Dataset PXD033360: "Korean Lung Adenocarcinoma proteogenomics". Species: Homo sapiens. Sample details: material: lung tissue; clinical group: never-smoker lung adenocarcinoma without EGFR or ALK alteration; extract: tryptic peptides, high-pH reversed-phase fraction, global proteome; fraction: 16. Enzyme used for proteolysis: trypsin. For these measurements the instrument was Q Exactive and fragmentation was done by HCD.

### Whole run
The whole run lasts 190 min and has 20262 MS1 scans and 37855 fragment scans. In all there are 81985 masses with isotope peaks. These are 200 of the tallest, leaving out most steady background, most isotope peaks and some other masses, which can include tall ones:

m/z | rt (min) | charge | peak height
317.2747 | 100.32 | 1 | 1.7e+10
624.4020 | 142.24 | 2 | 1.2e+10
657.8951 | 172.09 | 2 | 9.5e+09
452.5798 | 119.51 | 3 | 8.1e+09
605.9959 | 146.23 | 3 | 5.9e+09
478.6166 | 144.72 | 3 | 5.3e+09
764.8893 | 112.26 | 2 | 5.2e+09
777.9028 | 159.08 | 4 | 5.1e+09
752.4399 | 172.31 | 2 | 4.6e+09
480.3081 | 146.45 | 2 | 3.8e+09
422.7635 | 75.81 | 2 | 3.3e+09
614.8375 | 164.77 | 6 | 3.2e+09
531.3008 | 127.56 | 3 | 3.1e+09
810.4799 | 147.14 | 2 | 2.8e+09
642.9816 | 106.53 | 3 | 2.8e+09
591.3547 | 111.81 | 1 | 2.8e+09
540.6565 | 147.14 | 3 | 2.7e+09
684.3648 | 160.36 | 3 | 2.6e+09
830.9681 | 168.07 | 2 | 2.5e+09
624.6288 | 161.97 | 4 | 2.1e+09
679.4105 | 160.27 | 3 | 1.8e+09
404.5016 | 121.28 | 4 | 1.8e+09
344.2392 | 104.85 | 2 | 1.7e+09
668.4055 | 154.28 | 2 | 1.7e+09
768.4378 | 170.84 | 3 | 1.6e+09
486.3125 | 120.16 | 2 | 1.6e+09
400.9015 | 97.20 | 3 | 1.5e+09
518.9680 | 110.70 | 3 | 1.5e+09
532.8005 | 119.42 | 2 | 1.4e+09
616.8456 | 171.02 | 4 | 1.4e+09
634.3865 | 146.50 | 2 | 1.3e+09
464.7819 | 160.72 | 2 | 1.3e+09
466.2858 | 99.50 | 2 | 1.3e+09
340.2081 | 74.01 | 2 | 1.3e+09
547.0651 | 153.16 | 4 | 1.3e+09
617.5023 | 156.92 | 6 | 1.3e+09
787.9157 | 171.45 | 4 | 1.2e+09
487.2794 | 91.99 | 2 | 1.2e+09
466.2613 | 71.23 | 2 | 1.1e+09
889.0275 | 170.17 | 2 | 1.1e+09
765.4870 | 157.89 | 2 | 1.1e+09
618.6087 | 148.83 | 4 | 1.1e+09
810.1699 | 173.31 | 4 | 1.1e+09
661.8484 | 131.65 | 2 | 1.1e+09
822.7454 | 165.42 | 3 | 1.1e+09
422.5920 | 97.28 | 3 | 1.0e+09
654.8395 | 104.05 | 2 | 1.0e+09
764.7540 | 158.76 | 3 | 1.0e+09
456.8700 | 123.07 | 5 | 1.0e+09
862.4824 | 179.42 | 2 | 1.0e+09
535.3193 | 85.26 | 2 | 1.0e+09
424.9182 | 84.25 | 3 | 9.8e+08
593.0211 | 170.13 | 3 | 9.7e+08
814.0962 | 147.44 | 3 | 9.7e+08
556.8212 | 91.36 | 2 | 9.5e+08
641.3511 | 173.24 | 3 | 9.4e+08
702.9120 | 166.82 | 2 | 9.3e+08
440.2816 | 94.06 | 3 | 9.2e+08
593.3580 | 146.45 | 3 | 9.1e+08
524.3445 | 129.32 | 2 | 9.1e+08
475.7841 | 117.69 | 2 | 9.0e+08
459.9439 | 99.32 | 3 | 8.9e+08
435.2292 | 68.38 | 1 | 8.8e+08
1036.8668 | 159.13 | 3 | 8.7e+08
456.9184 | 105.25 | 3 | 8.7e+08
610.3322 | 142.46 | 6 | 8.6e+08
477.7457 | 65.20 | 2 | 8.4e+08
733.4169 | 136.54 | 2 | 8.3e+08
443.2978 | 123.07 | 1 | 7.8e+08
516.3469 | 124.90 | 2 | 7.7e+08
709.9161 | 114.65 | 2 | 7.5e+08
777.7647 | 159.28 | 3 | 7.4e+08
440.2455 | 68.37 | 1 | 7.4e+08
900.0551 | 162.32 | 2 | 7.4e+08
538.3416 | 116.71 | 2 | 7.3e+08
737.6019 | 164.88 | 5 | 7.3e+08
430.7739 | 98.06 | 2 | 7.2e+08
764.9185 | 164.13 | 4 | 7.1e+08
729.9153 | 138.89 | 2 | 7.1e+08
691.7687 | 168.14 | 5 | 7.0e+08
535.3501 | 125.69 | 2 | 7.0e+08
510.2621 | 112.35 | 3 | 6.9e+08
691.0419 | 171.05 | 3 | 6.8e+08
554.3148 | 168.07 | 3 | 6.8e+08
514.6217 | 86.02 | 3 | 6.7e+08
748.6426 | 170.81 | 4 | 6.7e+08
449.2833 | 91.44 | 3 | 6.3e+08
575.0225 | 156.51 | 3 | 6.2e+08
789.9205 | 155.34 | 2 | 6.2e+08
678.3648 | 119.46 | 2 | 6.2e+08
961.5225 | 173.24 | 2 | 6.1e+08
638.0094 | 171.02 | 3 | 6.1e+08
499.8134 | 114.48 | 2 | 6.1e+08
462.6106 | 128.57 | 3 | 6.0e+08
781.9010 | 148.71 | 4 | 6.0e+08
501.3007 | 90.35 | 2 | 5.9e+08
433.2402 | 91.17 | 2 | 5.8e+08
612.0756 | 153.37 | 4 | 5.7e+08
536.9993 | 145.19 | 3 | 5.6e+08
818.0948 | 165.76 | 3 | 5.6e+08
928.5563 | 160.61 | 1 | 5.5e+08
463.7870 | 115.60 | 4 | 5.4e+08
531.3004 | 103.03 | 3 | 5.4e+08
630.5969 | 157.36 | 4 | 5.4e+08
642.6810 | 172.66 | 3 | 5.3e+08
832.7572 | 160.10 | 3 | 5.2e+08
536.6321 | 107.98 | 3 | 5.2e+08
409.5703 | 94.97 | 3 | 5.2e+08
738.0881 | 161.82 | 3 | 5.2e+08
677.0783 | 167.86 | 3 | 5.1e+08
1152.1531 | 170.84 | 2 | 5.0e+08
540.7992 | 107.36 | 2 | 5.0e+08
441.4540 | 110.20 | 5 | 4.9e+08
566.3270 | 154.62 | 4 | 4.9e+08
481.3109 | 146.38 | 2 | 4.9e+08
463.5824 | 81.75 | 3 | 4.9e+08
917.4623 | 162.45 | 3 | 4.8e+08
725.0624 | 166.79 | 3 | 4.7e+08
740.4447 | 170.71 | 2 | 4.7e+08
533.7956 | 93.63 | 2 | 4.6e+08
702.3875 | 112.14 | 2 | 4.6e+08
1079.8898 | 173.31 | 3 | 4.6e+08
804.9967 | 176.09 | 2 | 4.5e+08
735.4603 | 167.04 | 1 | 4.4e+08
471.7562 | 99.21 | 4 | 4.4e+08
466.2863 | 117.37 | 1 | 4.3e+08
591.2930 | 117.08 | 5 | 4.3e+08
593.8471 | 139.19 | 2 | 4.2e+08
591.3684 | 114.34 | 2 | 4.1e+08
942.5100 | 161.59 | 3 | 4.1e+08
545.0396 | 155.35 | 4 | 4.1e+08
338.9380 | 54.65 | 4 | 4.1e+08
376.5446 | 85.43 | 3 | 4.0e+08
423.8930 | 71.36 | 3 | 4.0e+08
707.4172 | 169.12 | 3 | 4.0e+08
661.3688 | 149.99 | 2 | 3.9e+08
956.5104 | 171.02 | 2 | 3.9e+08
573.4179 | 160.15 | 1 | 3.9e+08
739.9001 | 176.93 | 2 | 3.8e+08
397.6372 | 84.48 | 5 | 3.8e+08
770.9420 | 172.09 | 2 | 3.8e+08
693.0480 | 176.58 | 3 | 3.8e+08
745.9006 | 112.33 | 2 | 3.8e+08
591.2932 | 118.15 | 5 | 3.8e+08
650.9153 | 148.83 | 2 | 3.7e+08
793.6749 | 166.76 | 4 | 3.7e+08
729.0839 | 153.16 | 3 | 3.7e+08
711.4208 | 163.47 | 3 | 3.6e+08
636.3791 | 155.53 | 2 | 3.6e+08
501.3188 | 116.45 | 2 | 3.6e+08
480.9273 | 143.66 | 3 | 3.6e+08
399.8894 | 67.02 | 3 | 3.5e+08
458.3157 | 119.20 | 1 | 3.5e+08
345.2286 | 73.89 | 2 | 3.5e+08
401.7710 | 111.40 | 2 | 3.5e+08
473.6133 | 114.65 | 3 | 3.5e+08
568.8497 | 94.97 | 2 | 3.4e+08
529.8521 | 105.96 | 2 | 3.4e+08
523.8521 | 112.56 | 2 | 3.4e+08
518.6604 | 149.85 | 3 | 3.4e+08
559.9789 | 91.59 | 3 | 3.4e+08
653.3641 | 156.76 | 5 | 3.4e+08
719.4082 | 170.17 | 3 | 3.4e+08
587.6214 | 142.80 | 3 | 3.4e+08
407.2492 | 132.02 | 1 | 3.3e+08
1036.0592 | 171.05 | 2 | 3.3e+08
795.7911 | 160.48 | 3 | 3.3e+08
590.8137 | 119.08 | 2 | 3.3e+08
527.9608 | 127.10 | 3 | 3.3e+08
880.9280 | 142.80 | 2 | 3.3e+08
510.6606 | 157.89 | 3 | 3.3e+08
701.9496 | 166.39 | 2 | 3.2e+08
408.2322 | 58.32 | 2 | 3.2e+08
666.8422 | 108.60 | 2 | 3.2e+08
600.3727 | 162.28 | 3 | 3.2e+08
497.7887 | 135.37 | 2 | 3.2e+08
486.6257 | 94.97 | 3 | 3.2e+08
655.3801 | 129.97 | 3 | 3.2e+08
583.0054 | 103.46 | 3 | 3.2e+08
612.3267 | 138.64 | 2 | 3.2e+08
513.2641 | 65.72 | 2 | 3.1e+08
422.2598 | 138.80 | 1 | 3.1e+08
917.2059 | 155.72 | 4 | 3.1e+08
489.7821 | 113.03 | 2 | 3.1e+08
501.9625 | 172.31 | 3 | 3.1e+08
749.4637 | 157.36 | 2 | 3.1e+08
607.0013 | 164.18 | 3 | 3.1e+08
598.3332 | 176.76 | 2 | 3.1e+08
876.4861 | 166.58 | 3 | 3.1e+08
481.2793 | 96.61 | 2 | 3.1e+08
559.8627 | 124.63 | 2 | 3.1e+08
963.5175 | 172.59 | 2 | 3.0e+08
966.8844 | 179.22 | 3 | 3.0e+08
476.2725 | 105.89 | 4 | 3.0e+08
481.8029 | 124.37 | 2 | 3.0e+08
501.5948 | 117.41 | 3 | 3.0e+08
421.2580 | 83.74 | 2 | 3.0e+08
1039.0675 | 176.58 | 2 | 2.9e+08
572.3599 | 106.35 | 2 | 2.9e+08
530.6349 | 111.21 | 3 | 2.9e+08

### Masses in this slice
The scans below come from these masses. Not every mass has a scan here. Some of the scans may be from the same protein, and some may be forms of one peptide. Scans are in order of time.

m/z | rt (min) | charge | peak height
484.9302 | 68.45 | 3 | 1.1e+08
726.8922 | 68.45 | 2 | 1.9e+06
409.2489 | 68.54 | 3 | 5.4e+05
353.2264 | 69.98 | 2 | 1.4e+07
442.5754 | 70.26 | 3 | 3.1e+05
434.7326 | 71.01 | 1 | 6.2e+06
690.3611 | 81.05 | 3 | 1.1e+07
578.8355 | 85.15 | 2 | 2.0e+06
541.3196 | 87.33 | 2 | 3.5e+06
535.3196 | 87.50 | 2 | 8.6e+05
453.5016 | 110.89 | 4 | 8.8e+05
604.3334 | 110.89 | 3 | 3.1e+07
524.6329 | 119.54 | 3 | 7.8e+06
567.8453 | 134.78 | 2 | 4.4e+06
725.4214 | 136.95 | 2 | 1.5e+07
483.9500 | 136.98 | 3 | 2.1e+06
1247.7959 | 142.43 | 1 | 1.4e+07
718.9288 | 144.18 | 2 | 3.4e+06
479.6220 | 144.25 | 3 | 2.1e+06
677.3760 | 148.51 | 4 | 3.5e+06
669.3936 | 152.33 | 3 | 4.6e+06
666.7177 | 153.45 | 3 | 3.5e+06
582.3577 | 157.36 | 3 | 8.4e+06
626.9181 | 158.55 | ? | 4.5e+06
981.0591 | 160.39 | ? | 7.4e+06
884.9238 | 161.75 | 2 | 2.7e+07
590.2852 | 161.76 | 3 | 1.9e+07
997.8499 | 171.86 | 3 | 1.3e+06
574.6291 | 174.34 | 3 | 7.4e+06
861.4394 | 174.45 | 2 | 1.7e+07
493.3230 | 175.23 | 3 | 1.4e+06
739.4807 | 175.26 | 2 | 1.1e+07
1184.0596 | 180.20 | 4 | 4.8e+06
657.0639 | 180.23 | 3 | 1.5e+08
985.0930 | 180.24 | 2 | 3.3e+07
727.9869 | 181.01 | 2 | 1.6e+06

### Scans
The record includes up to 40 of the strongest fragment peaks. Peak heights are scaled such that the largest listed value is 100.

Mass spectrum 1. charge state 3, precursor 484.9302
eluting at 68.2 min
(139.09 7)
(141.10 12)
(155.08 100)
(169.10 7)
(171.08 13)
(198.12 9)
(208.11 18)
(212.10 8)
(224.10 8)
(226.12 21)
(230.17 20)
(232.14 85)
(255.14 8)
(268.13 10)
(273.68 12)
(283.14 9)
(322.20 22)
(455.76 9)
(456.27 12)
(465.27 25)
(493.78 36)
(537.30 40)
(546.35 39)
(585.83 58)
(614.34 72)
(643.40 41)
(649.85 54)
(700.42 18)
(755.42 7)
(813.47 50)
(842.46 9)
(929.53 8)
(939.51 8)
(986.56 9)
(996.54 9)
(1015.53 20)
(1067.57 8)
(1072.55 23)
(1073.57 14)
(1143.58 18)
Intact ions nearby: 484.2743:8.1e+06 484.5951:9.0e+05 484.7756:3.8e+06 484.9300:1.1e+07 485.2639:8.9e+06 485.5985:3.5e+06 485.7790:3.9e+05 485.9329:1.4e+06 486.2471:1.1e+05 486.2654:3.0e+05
Leading candidate: GPAGPSGPAGK(tmt)DGR - 99%
From: Collagen alpha-2(I) chain (COL1A2, P08123)
Assigned peaks:
mz,ion
155.08,b2
232.14,y2
614.34,y11^2
585.83,y10^2
649.85,y12^2
537.30,y9^2
493.78,y8^2
465.27,y7^2
226.12,b3
230.17,tag ion
208.11,b3-H2O
456.27,y7-H2O^2
141.10,internal PA-CO
986.56,y8
283.14,b4
198.12,a3
255.14,a4
929.53,y7
755.42,internal PAGK(tmt)DG
169.10,internal PA

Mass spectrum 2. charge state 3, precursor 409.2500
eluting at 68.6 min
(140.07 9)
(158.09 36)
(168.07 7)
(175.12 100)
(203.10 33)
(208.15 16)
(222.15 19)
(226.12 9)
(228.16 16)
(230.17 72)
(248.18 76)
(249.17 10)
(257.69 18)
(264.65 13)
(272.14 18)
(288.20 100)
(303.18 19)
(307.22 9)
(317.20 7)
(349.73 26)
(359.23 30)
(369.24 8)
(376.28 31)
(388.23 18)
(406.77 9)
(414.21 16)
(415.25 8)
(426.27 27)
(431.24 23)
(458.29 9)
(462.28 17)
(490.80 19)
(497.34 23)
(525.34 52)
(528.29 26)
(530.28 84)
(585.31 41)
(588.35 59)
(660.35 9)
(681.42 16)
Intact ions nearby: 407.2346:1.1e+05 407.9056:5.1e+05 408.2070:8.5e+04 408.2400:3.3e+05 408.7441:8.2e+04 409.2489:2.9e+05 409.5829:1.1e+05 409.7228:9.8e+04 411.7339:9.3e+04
Leading candidate: (tmt)-RGVVGPQGAR - 99%
From: Collagen alpha-2(I) chain (COL1A2, P08123)
Assigned peaks:
mz,ion
175.12,y1
230.17,tag ion
525.34,b3-NH3
585.31,y6
158.09,y1-NH3
426.27,b2-NH3
349.73,b5^2
528.29,y5
431.24,y4
303.18,y3
490.80,b8^2
222.15,b2^2
462.28,b7^2
414.21,y4-NH3
681.42,b5-NH3
264.65,y5^2

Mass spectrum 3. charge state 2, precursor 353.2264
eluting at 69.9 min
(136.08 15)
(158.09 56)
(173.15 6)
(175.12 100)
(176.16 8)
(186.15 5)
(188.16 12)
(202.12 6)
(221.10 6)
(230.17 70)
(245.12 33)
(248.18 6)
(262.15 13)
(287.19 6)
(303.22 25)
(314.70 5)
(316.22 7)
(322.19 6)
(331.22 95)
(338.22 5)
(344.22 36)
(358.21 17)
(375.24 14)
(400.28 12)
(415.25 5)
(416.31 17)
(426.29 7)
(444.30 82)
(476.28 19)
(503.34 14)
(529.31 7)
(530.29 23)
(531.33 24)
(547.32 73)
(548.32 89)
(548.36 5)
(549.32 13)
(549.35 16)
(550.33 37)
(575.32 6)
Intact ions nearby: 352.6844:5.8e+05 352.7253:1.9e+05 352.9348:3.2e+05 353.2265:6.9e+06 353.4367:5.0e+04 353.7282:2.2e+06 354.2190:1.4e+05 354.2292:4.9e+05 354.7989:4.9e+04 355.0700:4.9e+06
Leading candidate: no reliable match

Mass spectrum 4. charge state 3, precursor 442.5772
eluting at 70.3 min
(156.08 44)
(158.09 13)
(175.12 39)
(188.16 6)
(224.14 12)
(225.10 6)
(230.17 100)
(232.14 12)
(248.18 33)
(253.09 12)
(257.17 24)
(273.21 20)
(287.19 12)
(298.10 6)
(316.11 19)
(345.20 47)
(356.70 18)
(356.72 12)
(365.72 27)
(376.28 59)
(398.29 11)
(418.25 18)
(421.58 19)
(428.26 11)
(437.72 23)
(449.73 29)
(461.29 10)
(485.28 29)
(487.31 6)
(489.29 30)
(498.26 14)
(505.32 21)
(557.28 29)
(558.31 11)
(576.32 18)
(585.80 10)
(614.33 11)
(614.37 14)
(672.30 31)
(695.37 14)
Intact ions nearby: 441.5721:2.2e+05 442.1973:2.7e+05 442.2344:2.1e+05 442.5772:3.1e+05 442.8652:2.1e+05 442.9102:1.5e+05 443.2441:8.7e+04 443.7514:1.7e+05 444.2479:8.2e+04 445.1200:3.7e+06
Leading candidate: (tmt)-GPRGDQ(deam)GPVGR - 99%
From: Collagen alpha-2(I) chain (COL1A2, P08123)
Assigned peaks:
mz,ion
230.17,tag ion
175.12,y1
449.73,b7^2
485.28,y5
356.70,b5^2
498.26,b8^2
695.37,b5-NH3
158.09,y1-NH3
287.19,b1
232.14,y2
428.26,y4
614.33,y6

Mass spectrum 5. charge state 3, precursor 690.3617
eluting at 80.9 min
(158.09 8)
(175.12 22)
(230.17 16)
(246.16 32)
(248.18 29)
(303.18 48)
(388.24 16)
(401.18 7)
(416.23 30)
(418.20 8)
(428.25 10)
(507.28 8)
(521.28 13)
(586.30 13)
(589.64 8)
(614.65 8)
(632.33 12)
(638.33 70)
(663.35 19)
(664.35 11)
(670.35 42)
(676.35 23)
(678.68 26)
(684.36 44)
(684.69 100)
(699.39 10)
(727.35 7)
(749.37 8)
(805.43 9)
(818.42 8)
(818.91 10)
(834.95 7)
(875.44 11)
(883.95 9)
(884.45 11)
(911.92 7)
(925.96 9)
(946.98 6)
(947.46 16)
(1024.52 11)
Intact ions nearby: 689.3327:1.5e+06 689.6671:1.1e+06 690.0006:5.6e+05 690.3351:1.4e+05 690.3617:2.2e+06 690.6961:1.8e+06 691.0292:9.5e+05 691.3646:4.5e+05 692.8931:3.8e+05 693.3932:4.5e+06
Leading candidate: (tmt)-GEP(ox)GLRGEIGNP(ox)GRDGAR - 75%
From: Collagen alpha-2(I) chain (COL1A2, P08123), if the peptide is right
Assigned peaks:
mz,ion
684.69,prec-NH3^3
303.18,y3
684.36,prec-H2O^3
246.16,y2
416.23,b2
175.12,y1
663.35,b11^2
388.24,a2
230.17,tag ion
521.28,b8^2
586.30,b4
884.45,b15^2+i
875.44,b15-NH3^2
1024.52,b8-NH3
699.39,b5
818.91,y16-NH3^2
428.25,b6^2
883.95,b15^2
418.20,y4
818.42,y16-H2O^2
158.09,y1-NH3
727.35,y7-NH3
401.18,y4-NH3

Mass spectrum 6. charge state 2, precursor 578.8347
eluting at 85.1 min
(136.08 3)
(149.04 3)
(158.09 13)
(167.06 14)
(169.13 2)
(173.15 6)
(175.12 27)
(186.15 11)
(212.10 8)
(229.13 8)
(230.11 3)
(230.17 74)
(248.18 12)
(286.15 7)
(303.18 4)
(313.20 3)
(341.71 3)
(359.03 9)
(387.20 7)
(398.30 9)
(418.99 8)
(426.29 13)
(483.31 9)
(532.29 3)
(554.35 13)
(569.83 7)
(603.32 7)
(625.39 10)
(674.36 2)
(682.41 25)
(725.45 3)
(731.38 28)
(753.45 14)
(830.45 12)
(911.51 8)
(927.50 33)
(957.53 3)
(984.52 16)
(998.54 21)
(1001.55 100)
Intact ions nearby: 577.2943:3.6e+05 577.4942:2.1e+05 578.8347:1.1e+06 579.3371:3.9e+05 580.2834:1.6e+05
Leading candidate: (tmt)-PVGAAGATGAR - 99%
From: Collagen alpha-2(I) chain (COL1A2, P08123)
Assigned peaks:
mz,ion
230.17,tag ion
731.38,y9
175.12,y1
682.41,b6
753.45,b7
158.09,y1-NH3
554.35,b4
426.29,b2
830.45,y10
625.39,b5
398.30,a2
483.31,b3
212.10,internal GAT-H2O
911.51,b9
229.13,y2-NH3
286.15,y3-NH3
569.83,prec-H2O^2
603.32,y7
387.20,y4-NH3
303.18,y3
230.11,internal GAT
725.45,a7
532.29,y6
674.36,y8

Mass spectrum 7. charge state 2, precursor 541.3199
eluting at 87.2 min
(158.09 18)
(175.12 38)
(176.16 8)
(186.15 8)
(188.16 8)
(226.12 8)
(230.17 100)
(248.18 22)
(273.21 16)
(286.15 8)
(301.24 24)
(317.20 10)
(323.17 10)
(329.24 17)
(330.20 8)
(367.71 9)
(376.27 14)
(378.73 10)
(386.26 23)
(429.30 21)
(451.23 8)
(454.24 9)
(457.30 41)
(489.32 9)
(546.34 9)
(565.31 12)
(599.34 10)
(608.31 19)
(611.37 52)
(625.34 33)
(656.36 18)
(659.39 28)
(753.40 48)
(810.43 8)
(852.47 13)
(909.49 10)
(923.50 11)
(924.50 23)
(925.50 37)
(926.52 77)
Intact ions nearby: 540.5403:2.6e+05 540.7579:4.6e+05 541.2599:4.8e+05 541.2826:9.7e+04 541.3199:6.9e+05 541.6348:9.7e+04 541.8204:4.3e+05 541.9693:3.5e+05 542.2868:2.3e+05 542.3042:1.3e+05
Leading candidate: (tmt)-VGAPGPAGAR - 99%
From: Collagen alpha-2(I) chain (COL1A2, P08123)
Assigned peaks:
mz,ion
230.17,tag ion
611.37,b5
753.40,y9
457.30,b3
175.12,y1
625.34,y7
301.24,a1
386.26,b2
429.30,a3
608.31,y7-NH3
158.09,y1-NH3
329.24,b1
323.17,internal APGP
454.24,y5-NH3
226.12,internal GAP
286.15,y3-NH3
451.23,internal PGPAGA

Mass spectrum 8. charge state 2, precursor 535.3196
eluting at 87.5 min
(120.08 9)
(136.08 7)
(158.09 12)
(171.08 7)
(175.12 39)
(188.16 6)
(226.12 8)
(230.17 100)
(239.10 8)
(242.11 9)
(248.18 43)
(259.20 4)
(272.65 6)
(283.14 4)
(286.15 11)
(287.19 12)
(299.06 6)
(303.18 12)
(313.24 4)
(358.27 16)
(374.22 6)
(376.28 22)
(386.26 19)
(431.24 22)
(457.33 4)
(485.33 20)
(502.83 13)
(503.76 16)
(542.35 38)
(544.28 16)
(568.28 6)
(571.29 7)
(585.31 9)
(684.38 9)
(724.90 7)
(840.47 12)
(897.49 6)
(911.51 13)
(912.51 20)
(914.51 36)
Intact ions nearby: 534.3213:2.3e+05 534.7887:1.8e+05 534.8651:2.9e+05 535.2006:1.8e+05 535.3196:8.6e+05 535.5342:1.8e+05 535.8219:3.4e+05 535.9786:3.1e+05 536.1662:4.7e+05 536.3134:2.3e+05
Against scan 2, this peptide measures about 156.10 Da lighter. Recurring here: that scan's y1, y3, y4 and y6.
Leading candidate: (tmt)-GVVGPQGAR - 99%
From: Collagen alpha-2(I) chain (COL1A2, P08123)
Assigned peaks:
mz,ion
230.17,tag ion
175.12,y1
542.35,b4
431.24,y4
485.33,b3
386.26,b2
358.27,a2
303.18,y3
158.09,y1-NH3
287.19,b1
286.15,y3-NH3
684.38,y7
585.31,y6
568.28,y6-NH3
259.20,a1
283.14,internal GPQ
457.33,a3

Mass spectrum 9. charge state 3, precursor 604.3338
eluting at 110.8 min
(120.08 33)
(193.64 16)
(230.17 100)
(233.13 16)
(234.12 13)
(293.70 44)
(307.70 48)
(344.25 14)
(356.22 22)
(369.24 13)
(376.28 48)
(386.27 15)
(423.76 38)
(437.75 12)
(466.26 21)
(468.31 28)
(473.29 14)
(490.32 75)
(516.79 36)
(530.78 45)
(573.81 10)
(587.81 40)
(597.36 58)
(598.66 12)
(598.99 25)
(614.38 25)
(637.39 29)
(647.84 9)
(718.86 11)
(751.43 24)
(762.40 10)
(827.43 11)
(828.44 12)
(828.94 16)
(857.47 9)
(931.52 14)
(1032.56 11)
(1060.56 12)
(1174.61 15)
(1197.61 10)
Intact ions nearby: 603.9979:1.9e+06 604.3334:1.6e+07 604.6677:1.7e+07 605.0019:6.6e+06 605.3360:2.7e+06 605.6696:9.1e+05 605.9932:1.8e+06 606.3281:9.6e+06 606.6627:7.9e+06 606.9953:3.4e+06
Leading candidate: (tmt)-RVEPYGENFNK(tmt) - 99%
From: Apolipoprotein A-IV (APOA4, P06727)
Assigned peaks:
mz,ion
230.17,tag ion
490.32,y2
597.36,b3-NH3
376.28,y1
307.70,b3^2
530.78,b7^2
587.81,b8^2
120.08,imm F
637.39,y3
468.31,b2-NH3
614.38,b3
598.99,prec-NH3^3+i
751.43,y4
356.22,b4^2
466.26,b6^2
193.64,b1^2
386.27,b1
1174.61,b8
473.29,y2-NH3
931.52,b6
1060.56,b7
437.75,b5^2
598.66,prec-NH3^3
1032.56,a7
1197.61,y8
857.47,b5-NH3

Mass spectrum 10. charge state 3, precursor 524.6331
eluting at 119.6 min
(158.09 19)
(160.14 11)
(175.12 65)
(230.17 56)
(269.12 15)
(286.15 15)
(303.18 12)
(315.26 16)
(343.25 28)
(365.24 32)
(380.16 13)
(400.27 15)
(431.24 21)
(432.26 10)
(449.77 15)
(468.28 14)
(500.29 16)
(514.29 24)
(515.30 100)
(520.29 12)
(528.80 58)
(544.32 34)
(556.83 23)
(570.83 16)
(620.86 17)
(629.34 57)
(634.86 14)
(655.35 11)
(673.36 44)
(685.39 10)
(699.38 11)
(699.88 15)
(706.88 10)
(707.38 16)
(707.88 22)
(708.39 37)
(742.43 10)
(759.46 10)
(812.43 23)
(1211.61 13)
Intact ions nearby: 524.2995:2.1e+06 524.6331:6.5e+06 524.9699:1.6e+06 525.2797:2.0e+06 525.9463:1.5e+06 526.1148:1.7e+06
Leading candidate: (tmt)-IGDNLRELQQR via the M+1 peak - 99%
From: Apolipoprotein A-IV (APOA4, P06727)
Assigned peaks:
mz,ion
515.30,b3
175.12,y1
528.80,y8^2
629.34,b4
230.17,tag ion
673.36,y5
544.32,y4
343.25,b1
514.29,b7^2
812.43,y6-NH3
431.24,y3
158.09,y1-NH3
570.83,b8^2
315.26,a1
286.15,y2-NH3
449.77,b6^2
400.27,b2
634.86,b9^2
1211.61,y10-NH3
520.29,y8-NH3^2
303.18,y2
655.35,y5-H2O
742.43,b5

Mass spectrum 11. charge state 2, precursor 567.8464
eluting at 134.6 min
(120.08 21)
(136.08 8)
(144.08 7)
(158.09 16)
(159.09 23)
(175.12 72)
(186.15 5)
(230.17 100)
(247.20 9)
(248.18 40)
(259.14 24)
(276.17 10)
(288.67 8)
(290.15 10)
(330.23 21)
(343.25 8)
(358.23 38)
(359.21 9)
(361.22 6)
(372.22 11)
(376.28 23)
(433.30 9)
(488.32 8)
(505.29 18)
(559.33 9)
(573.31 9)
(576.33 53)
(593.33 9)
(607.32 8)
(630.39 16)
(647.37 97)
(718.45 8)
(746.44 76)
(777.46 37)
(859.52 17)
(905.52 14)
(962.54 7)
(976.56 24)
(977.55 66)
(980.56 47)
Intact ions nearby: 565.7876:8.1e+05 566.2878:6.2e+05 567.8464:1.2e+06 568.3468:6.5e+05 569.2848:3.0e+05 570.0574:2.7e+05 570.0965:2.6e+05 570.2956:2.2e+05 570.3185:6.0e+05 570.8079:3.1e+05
Leading candidate: (tmt)-QFAAVLTR - 99%
From: Importin-4 (IPO4, Q8TEX9)
Assigned peaks:
mz,ion
230.17,tag ion
647.37,b4
746.44,b5
175.12,y1
576.33,b3
358.23,b1
777.46,y7
259.14,y2-NH3
120.08,imm F
330.23,a1
505.29,b2
859.52,b6
158.09,y1-NH3
630.39,y6
372.22,y3-NH3
290.15,internal FAA
276.17,y2
559.33,prec-NH3^2
488.32,y4
718.45,a5

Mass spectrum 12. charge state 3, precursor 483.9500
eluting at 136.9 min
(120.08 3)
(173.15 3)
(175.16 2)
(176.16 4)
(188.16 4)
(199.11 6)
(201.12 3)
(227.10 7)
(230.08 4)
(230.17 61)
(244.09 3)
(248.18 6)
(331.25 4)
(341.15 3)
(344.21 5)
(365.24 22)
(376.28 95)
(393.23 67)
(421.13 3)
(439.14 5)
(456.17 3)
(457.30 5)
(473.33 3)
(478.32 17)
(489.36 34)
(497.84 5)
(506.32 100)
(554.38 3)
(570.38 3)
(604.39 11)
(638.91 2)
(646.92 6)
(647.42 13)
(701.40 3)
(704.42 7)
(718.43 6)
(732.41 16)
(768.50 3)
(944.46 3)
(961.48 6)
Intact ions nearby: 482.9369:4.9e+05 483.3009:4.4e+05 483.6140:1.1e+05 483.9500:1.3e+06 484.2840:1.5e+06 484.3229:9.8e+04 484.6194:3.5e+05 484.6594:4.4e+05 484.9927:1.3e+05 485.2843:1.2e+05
Leading candidate: (tmt)-YLPENDLK(tmt) - 99%
From: Serine/threonine-protein phosphatase 6 catalytic subunit (PPP6C, O00743)
Assigned peaks:
mz,ion
506.32,b2
376.28,y1
393.23,b1
230.17,tag ion
489.36,y2
365.24,a1
478.32,a2
732.41,b4
604.39,y3
704.42,a4
227.10,internal PE
718.43,y4
961.48,b6
199.11,internal PE-CO
230.08,internal ND
341.15,internal PEN
456.17,internal PEND
701.40,y4-NH3
944.46,b6-NH3
244.09,internal EN

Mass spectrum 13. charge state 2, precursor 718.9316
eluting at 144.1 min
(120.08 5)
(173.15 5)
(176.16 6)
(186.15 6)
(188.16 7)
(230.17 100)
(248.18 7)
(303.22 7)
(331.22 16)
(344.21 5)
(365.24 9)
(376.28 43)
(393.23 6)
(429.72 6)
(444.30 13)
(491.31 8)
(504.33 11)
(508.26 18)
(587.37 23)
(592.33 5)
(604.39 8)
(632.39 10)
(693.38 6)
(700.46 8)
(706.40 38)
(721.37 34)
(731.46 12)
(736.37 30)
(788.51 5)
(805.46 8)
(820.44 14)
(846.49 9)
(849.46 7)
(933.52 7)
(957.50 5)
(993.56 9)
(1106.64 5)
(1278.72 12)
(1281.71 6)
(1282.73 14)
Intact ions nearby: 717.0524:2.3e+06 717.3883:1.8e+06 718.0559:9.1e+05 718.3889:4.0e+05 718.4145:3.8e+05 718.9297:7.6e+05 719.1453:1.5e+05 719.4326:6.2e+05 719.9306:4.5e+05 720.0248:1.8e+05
Leading candidate: (tmt)-TLFDVQQK(tmt) - 99%
From: Coatomer subunit alpha (COPA, P53621)
Assigned peaks:
mz,ion
230.17,tag ion
376.28,y1
706.40,b4
331.22,b1
444.30,b2
731.46,y4
504.33,y2
632.39,y3
846.49,y5
993.56,y6
805.46,b5
303.22,a1
933.52,b6
1106.64,y7
120.08,imm F

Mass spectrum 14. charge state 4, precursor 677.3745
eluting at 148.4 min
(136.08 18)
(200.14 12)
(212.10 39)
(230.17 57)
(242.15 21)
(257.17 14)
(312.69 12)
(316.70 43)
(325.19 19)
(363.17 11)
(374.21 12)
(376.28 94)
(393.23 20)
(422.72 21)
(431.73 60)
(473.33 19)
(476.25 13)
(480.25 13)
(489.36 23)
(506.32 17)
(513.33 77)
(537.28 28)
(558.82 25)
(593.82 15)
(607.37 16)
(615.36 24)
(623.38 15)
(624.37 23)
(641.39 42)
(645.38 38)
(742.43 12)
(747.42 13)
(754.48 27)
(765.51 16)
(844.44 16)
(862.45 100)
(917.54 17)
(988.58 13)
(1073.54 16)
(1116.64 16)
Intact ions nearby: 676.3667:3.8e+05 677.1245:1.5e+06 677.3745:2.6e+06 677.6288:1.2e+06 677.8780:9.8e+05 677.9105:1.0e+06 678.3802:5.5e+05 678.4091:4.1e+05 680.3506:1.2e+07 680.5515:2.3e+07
Leading candidate: (tmt)-YLM(ox)ASDPNLQVLGAAYIQHK(tmt) - 99%
From: Plakophilin-3 (PKP3, Q9Y446)
Assigned peaks:
mz,ion
862.45,b6-CH4SO
376.28,y1
513.33,y2
230.17,tag ion
641.39,y3
212.10,internal PN
754.48,y4
558.82,y8^2
615.36,y9^2
624.37,y3-NH3
242.15,internal LQ
393.23,b1
325.19,internal PNL
136.08,imm Y
917.54,y5
506.32,b2
1073.54,b8-CH4SO
1116.64,y8
623.38,y3-H2O
257.17,y2^2
747.42,b5-CH4SO
988.58,y6
476.25,internal AYIQ
312.69,y3-NH3^2
363.17,internal GAAY

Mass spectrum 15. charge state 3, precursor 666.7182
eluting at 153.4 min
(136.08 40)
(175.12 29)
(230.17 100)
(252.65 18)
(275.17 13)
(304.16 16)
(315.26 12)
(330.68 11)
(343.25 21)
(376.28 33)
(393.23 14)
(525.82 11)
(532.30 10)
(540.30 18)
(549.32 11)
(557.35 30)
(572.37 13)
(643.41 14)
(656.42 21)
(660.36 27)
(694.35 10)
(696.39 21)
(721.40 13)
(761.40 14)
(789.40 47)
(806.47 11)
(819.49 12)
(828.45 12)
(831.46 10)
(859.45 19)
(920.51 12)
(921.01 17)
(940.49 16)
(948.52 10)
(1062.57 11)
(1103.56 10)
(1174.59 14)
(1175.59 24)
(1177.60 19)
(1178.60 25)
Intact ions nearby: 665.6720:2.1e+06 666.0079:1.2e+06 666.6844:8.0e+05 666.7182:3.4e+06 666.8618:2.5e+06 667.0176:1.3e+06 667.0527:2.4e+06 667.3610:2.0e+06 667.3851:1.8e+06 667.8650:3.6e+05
Leading candidate: (tmt)-IVDVYENLYAGRK(tmt) - 99%
From: MAP kinase-activated protein kinase 2 (MAPKAPK2, P49137)
Assigned peaks:
mz,ion
230.17,tag ion
136.08,imm Y
376.28,y1
557.35,b3
656.42,b4
343.25,b1
643.41,y4-NH3
721.40,y10^2
572.37,y3-NH3
828.45,y12^2
819.49,b5
315.26,a1
1062.57,b7
806.47,y5-NH3
525.82,y7^2
948.52,b6

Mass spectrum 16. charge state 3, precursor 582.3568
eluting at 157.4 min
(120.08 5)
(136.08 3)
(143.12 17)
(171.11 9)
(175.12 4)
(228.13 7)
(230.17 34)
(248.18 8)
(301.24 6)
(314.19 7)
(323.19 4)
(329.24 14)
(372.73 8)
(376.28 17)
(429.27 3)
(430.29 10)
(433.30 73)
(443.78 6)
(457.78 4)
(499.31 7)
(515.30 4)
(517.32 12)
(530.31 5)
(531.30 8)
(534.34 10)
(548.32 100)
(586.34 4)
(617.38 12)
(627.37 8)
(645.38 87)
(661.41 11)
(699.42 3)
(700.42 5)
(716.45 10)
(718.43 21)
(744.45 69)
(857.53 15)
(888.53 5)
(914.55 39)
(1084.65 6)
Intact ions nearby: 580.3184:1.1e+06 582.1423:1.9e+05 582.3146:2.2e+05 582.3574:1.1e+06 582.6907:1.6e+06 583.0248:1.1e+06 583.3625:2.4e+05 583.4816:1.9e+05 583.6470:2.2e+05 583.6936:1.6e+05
Leading candidate: (tmt)-VTSQVLGLGIN(deam)GK(tmt) - 99%
From: MAP kinase-activated protein kinase 2 (MAPKAPK2, P49137)
Assigned peaks:
mz,ion
548.32,y3
645.38,b4
433.30,y2
744.45,b5
914.55,b7
230.17,tag ion
718.43,y5
376.28,y1
143.12,internal LG-CO
857.53,b6
329.24,b1
617.38,a4
517.32,b3
661.41,y4
430.29,b2
716.45,a5
171.11,internal LG
627.37,b4-H2O
531.30,y3-NH3
228.13,internal QV
499.31,b3-H2O
1084.65,b9
301.24,a1
530.31,y3-H2O
888.53,y7

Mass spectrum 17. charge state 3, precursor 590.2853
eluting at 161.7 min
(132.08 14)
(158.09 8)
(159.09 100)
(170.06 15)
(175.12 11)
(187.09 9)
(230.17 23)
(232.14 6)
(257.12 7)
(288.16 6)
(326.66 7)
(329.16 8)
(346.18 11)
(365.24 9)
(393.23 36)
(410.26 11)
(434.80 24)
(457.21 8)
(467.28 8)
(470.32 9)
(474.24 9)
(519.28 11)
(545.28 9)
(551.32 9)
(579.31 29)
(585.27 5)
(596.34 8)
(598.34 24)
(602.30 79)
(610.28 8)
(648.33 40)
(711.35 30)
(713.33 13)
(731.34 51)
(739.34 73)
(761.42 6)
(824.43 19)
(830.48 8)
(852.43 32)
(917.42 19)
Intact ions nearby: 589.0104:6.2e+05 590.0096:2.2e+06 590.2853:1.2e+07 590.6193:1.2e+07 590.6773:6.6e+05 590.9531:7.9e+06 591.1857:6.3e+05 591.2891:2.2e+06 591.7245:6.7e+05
Leading candidate: (tmt)-YWC(cam)LWEGAQNGR - 99%
From: Polymeric immunoglobulin receptor (PIGR, P01833)
Assigned peaks:
mz,ion
159.09,imm W
602.30,y6
739.34,b3
731.34,y7
393.23,b1
852.43,b4
711.35,a3
579.31,b2
230.17,tag ion
917.42,y8
824.43,a4
713.33,y7-H2O
175.12,y1
346.18,y3
551.32,a2
474.24,y4
365.24,a1
545.28,y5
329.16,y3-NH3
158.09,y1-NH3
457.21,y4-NH3
257.12,internal GAQ
232.14,y2
585.27,y6-NH3

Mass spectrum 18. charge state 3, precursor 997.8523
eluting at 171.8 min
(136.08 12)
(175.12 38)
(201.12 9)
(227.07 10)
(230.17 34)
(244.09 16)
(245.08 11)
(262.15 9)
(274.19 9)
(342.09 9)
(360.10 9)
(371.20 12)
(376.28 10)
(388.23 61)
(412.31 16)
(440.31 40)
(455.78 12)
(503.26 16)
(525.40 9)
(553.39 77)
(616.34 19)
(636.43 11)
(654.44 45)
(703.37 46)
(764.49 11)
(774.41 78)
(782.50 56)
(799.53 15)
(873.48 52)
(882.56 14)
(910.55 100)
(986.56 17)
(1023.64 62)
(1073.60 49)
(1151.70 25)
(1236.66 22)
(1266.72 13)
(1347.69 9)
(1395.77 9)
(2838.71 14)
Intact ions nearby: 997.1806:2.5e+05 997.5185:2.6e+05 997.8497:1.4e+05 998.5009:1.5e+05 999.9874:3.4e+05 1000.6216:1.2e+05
Leading candidate: (tmt)-PLLTQQIQDEDDQYSLVASLDNVR via the M+2 peak - 99%
From: Cell cycle checkpoint protein RAD1 (RAD1, O60671)
Assigned peaks:
mz,ion
910.55,b6
774.41,y7
553.39,b3
1023.64,b7
388.23,y3
782.50,b5
873.48,y8
1073.60,y10
703.37,y6
654.44,b4
440.31,b2
175.12,y1
230.17,tag ion
1151.70,b8
1236.66,y11
616.34,y5
986.56,y9
412.31,a2
503.26,y4
244.09,internal QD
882.56,a6
1266.72,b9
136.08,imm Y
371.20,y3-NH3
245.08,internal DE
636.43,b4-H2O
764.49,b5-H2O
227.07,internal DE-H2O
274.19,y2
201.12,internal SL
525.40,a3
1395.77,b10
360.10,internal DED
1347.69,y12-NH3
342.09,internal DED-H2O

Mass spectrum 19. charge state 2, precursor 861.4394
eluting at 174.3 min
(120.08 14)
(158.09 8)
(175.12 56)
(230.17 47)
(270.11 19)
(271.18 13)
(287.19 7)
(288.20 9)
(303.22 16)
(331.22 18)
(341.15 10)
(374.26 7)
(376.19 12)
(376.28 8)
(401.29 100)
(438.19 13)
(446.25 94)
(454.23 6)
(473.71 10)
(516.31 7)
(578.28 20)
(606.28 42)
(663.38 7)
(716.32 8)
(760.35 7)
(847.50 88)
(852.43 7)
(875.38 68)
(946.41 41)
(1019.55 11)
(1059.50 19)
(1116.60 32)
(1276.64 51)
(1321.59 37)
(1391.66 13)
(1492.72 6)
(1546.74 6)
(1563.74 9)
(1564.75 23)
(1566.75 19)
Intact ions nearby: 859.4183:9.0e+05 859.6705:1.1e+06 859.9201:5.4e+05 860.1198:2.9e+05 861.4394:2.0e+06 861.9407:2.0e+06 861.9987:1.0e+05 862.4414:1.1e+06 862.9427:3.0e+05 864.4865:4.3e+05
Leading candidate: (tmt)-TDC(cam)PGDALFDLLR - 99%
From: N-acetylmuramoyl-L-alanine amidase (PGLYRP2, Q96PD5)
Assigned peaks:
mz,ion
401.29,y3
446.25,b2
847.50,y7
875.38,b6
175.12,y1
1276.64,y11
230.17,tag ion
606.28,b3
946.41,b7
1321.59,b10
1116.60,y10
578.28,a3
270.11,internal PGD
1059.50,b8
331.22,b1
303.22,a1
120.08,imm F
1391.66,y12
271.18,y2-NH3
376.19,internal LFD
1019.55,y9
341.15,internal PGDA
288.20,y2
158.09,y1-NH3
663.38,y5
852.43,prec-H2O^2
760.35,b5
516.31,y4
454.23,internal PGDAL

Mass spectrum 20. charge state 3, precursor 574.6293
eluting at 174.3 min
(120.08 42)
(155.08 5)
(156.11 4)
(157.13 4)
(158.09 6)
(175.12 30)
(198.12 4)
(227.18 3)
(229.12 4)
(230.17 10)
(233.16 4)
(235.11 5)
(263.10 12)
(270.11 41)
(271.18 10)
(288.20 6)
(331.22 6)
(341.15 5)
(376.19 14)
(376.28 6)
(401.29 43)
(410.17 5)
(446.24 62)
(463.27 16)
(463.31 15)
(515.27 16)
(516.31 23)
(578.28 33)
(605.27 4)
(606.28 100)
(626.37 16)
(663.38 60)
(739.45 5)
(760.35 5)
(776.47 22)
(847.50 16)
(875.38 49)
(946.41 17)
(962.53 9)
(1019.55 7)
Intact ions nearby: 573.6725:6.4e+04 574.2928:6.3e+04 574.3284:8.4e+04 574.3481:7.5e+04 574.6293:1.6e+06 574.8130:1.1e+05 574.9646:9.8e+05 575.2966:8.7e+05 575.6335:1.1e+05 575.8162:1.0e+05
The same neutral mass as scan 19, at another charge and at about the same time. Shared peaks include scan 19's b7, y1, y2, y3, y4, y5, y7 and y9.
Leading candidate: (tmt)-TDC(cam)PGDALFDLLR - 99%
From: N-acetylmuramoyl-L-alanine amidase (PGLYRP2, Q96PD5)
Assigned peaks:
mz,ion
606.28,b3
446.24,b2
663.38,y5
875.38,b6
401.29,y3
120.08,imm F
270.11,internal PGD
578.28,a3
175.12,y1
516.31,y4
776.47,y6
946.41,b7
847.50,y7
376.19,internal LFD
263.10,internal FD
271.18,y2-NH3
230.17,tag ion
962.53,y8
1019.55,y9
158.09,y1-NH3
288.20,y2
331.22,b1
760.35,b5
341.15,internal PGDA
155.08,internal PG
235.11,internal FD-CO
229.12,internal DL
227.18,internal LL

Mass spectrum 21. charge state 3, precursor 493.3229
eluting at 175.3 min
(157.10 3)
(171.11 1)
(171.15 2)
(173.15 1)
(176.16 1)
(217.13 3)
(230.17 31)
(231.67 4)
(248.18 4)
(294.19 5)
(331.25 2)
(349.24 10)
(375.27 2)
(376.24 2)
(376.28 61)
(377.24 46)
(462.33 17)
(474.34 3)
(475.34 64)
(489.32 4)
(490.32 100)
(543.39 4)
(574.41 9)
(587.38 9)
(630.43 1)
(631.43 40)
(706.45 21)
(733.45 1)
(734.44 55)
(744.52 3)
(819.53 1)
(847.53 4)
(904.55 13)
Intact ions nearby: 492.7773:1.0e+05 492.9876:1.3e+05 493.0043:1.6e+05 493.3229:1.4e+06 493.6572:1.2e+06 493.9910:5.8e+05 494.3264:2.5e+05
Leading candidate: (tmt)-FIPFIGVVK(tmt) - 99%
From: Phosphofurin acidic cluster sorting protein 1 (PACS1, Q6VY07)
Assigned peaks:
mz,ion
490.32,b2
475.34,y2
376.28,y1
734.44,b4
377.24,b1
631.43,y4
230.17,tag ion
706.45,a4
462.33,a2
904.55,b6
349.24,a1
574.41,y3
587.38,b3
847.53,b5
157.10,internal GV
744.52,y5
171.11,internal IG
819.53,a5

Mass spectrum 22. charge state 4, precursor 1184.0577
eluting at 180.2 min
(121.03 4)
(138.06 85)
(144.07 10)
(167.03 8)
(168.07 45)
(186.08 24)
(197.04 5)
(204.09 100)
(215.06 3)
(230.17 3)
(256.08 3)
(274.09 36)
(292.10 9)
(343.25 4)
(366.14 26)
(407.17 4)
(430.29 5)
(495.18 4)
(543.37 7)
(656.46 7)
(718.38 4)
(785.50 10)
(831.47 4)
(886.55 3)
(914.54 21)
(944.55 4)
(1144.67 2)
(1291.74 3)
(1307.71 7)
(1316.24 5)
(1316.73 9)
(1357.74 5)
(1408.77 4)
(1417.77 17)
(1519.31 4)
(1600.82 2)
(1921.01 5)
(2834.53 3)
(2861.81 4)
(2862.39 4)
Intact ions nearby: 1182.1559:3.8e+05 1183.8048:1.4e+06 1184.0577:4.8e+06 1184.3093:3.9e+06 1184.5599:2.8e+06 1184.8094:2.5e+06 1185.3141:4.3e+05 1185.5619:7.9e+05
Leading candidate: (tmt)-LSLLEEPGNGTFTVILNQLTSR plus an N-glycan near 2102 Da; its composition is open - 90%
From: Polymeric immunoglobulin receptor (PIGR, P01833)
Assigned peaks:
mz,ion
204.09,HexNAc oxonium
138.06,HexNAc fragment oxonium
168.07,HexNAc-2H2O oxonium
366.14,HexHexNAc oxonium
186.08,HexNAc-H2O oxonium
914.54,b6
1417.77,Y1^2
785.50,b5
144.07,HexNAc fragment oxonium
1316.73,Y0^2+i
656.46,b4
543.37,b3
1316.24,Y0^2
430.29,b2
944.55,y8
831.47,y7
718.38,y6
1519.31,Y2^2
343.25,b1
230.17,tag ion
886.55,a6
2834.53,Y1
1291.74,y11
1144.67,y10

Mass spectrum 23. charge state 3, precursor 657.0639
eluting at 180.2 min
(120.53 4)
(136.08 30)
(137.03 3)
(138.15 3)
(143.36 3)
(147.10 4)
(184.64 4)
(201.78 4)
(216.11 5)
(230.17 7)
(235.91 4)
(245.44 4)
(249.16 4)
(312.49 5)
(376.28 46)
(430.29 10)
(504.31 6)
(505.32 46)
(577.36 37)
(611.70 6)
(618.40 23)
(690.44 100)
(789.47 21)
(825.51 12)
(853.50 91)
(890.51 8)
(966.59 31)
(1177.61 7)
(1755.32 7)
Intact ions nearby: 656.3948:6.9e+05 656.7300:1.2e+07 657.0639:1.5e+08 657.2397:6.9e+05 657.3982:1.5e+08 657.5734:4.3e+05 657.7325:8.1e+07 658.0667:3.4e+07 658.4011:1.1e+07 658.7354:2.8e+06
Leading candidate: (tmt)-LSFLYLITGNLEK(tmt) - 99%
From: Coatomer subunit alpha (COPA, P53621)
Assigned peaks:
mz,ion
690.44,b4
853.50,b5
376.28,y1
505.32,y2
577.36,b3
966.59,b6
136.08,imm Y
618.40,y3
789.47,y5
825.51,a5
430.29,b2
890.51,y6
230.17,tag ion

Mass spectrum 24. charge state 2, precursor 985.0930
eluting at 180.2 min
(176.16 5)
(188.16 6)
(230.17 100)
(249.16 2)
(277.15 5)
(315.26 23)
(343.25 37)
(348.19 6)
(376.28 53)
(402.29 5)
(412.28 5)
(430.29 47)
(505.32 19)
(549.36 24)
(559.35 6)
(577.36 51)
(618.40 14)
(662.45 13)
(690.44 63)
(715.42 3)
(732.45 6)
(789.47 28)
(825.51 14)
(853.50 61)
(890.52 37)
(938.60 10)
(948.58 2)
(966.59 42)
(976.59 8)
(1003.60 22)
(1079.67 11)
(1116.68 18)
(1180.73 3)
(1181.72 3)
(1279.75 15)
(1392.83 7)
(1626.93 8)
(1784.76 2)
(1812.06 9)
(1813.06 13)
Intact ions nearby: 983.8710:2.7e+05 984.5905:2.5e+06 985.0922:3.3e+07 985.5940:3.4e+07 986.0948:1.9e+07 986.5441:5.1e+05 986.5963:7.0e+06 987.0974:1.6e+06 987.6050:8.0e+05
The same neutral mass as scan 23, at another charge and at about the same time. The peaks in common include scan 23's b4, b5, b6, y1, y2, y3, y5 and y6.
Leading candidate: (tmt)-LSFLYLITGNLEK(tmt) - 99%
From: Coatomer subunit alpha (COPA, P53621)
Assigned peaks:
mz,ion
230.17,tag ion
690.44,b4
853.50,b5
376.28,y1
577.36,b3
430.29,b2
966.59,b6
343.25,b1
890.52,y6
789.47,y5
549.36,a3
315.26,a1
1003.60,y7
505.32,y2
1116.68,y8
1279.75,y9
825.51,a5
618.40,y3
662.45,a4
1079.67,b7
1626.93,y12
976.59,prec-NH3^2
1392.83,y10
732.45,y4
559.35,b3-H2O
348.19,internal SFL
277.15,internal LY
412.28,b2-H2O
402.29,a2
1181.72,b8+i
715.42,y4-NH3
1180.73,b8
948.58,b6-H2O
249.16,internal LY-CO

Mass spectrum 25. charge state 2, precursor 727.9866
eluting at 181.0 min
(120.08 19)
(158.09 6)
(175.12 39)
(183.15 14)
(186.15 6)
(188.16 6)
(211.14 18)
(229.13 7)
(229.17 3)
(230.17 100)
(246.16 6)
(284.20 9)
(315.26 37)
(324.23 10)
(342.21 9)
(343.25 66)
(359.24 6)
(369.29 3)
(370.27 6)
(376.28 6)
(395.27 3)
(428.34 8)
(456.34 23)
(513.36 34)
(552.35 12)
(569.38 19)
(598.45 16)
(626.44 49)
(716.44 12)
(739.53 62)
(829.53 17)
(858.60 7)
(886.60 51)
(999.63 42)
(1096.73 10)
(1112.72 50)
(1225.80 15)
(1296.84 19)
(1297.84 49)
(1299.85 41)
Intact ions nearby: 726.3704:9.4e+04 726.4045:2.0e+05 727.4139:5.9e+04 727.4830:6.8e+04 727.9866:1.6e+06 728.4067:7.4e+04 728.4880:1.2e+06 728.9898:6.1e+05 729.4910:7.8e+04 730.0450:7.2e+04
Leading candidate: (tmt)-LLGLLFPLLAR - 99%
From: Importin-4 (IPO4, Q8TEX9)
Assigned peaks:
mz,ion
230.17,tag ion
343.25,b1
739.53,b5
886.60,b6
1112.72,y10
626.44,b4
999.63,y9
175.12,y1
315.26,a1
513.36,b3
456.34,b2
120.08,imm F
569.38,y5
211.14,internal PL
829.53,y7
598.45,a4
183.15,internal PL-CO
552.35,y5-NH3
716.44,y6
324.23,internal PLL
1096.73,b8
284.20,internal LGL
342.21,y3-NH3
428.34,a2
229.13,y2-NH3
858.60,a6
158.09,y1-NH3
359.24,y3
246.16,y2
395.27,internal PLLA

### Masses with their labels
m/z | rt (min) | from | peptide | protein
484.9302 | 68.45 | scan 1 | GPAGPSGPAGK(tmt)DGR | COL1A2
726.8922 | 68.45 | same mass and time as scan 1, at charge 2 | GPAGPSGPAGK(tmt)DGR | COL1A2
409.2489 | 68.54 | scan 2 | (tmt)-RGVVGPQGAR | COL1A2
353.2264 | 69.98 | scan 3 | unknown | -
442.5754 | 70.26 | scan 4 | (tmt)-GPRGDQ(deam)GPVGR | COL1A2
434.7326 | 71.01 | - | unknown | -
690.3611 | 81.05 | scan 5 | (tmt)-GEP(ox)GLRGEIGNP(ox)GRDGAR (uncertain) | COL1A2, if the peptide is right
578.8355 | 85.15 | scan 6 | (tmt)-PVGAAGATGAR | COL1A2
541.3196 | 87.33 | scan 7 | (tmt)-VGAPGPAGAR | COL1A2
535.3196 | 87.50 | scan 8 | (tmt)-GVVGPQGAR | COL1A2
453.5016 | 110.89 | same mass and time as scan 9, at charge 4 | (tmt)-RVEPYGENFNK(tmt) | APOA4
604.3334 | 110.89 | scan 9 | (tmt)-RVEPYGENFNK(tmt) | APOA4
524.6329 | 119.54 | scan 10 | (tmt)-IGDNLRELQQR via the M+1 peak | APOA4
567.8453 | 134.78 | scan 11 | (tmt)-QFAAVLTR | IPO4
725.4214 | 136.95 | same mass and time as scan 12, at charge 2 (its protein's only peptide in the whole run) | (tmt)-YLPENDLK(tmt) | PPP6C (rests on one peptide)
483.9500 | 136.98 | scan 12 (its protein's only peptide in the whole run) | (tmt)-YLPENDLK(tmt) | PPP6C (rests on one peptide)
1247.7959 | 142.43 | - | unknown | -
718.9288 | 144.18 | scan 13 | (tmt)-TLFDVQQK(tmt) | COPA
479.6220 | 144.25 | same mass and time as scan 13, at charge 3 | (tmt)-TLFDVQQK(tmt) | COPA
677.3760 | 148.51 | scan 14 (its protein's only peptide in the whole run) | (tmt)-YLM(ox)ASDPNLQVLGAAYIQHK(tmt) | PKP3 (rests on one peptide)
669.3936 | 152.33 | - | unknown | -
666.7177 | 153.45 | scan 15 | (tmt)-IVDVYENLYAGRK(tmt) | MAPKAPK2
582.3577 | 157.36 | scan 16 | (tmt)-VTSQVLGLGIN(deam)GK(tmt) | MAPKAPK2
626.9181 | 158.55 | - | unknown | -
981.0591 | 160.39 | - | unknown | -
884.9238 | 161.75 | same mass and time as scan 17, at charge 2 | (tmt)-YWC(cam)LWEGAQNGR | PIGR
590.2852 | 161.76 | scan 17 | (tmt)-YWC(cam)LWEGAQNGR | PIGR
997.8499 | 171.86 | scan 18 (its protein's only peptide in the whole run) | (tmt)-PLLTQQIQDEDDQYSLVASLDNVR via the M+2 peak | RAD1 (rests on one peptide)
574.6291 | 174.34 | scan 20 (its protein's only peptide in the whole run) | (tmt)-TDC(cam)PGDALFDLLR | PGLYRP2 (rests on one peptide)
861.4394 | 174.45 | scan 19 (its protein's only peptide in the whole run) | (tmt)-TDC(cam)PGDALFDLLR | PGLYRP2 (rests on one peptide)
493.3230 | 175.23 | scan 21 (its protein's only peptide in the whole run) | (tmt)-FIPFIGVVK(tmt) | PACS1 (rests on one peptide)
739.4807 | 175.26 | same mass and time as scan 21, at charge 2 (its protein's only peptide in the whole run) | (tmt)-FIPFIGVVK(tmt) | PACS1 (rests on one peptide)
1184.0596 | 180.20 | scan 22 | (tmt)-LSLLEEPGNGTFTVILNQLTSR plus an N-glycan near 2102 Da; its composition is open | PIGR
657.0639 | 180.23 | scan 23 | (tmt)-LSFLYLITGNLEK(tmt) | COPA
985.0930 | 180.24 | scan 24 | (tmt)-LSFLYLITGNLEK(tmt) | COPA
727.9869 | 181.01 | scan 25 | (tmt)-LLGLLFPLLAR | IPO4

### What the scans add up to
- Scans 1, 2, 4, 6, 7 and 8: 6 peptides of Collagen alpha-2(I) chain (COL1A2, P08123). These scans cover residues 156-165, 225-234, 332-342, 820-830 and 1054-1067 of its 1366 residues. Scan 5 may belong here too.
- Scans 9 and 10: 2 peptides of Apolipoprotein A-IV (APOA4, P06727). These scans cover residues 124-134 and 306-316 of its 396 residues.
- Scans 11 and 25: 2 peptides of Importin-4 (IPO4, Q8TEX9). These scans cover residues 55-62 and 941-951 of its 1081 residues.
- Scans 13, 23 and 24: 2 peptides of Coatomer subunit alpha (COPA, P53621). These scans cover residues 473-480 and 703-715 of its 1224 residues.
- Scans 15 and 16: 2 peptides of MAP kinase-activated protein kinase 2 (MAPKAPK2, P49137). These scans cover residues 65-77 and 120-132 of its 400 residues.
- Scans 17 and 22: 2 peptides of Polymeric immunoglobulin receptor (PIGR, P01833). These scans cover residues 383-394 and 413-434 of its 764 residues.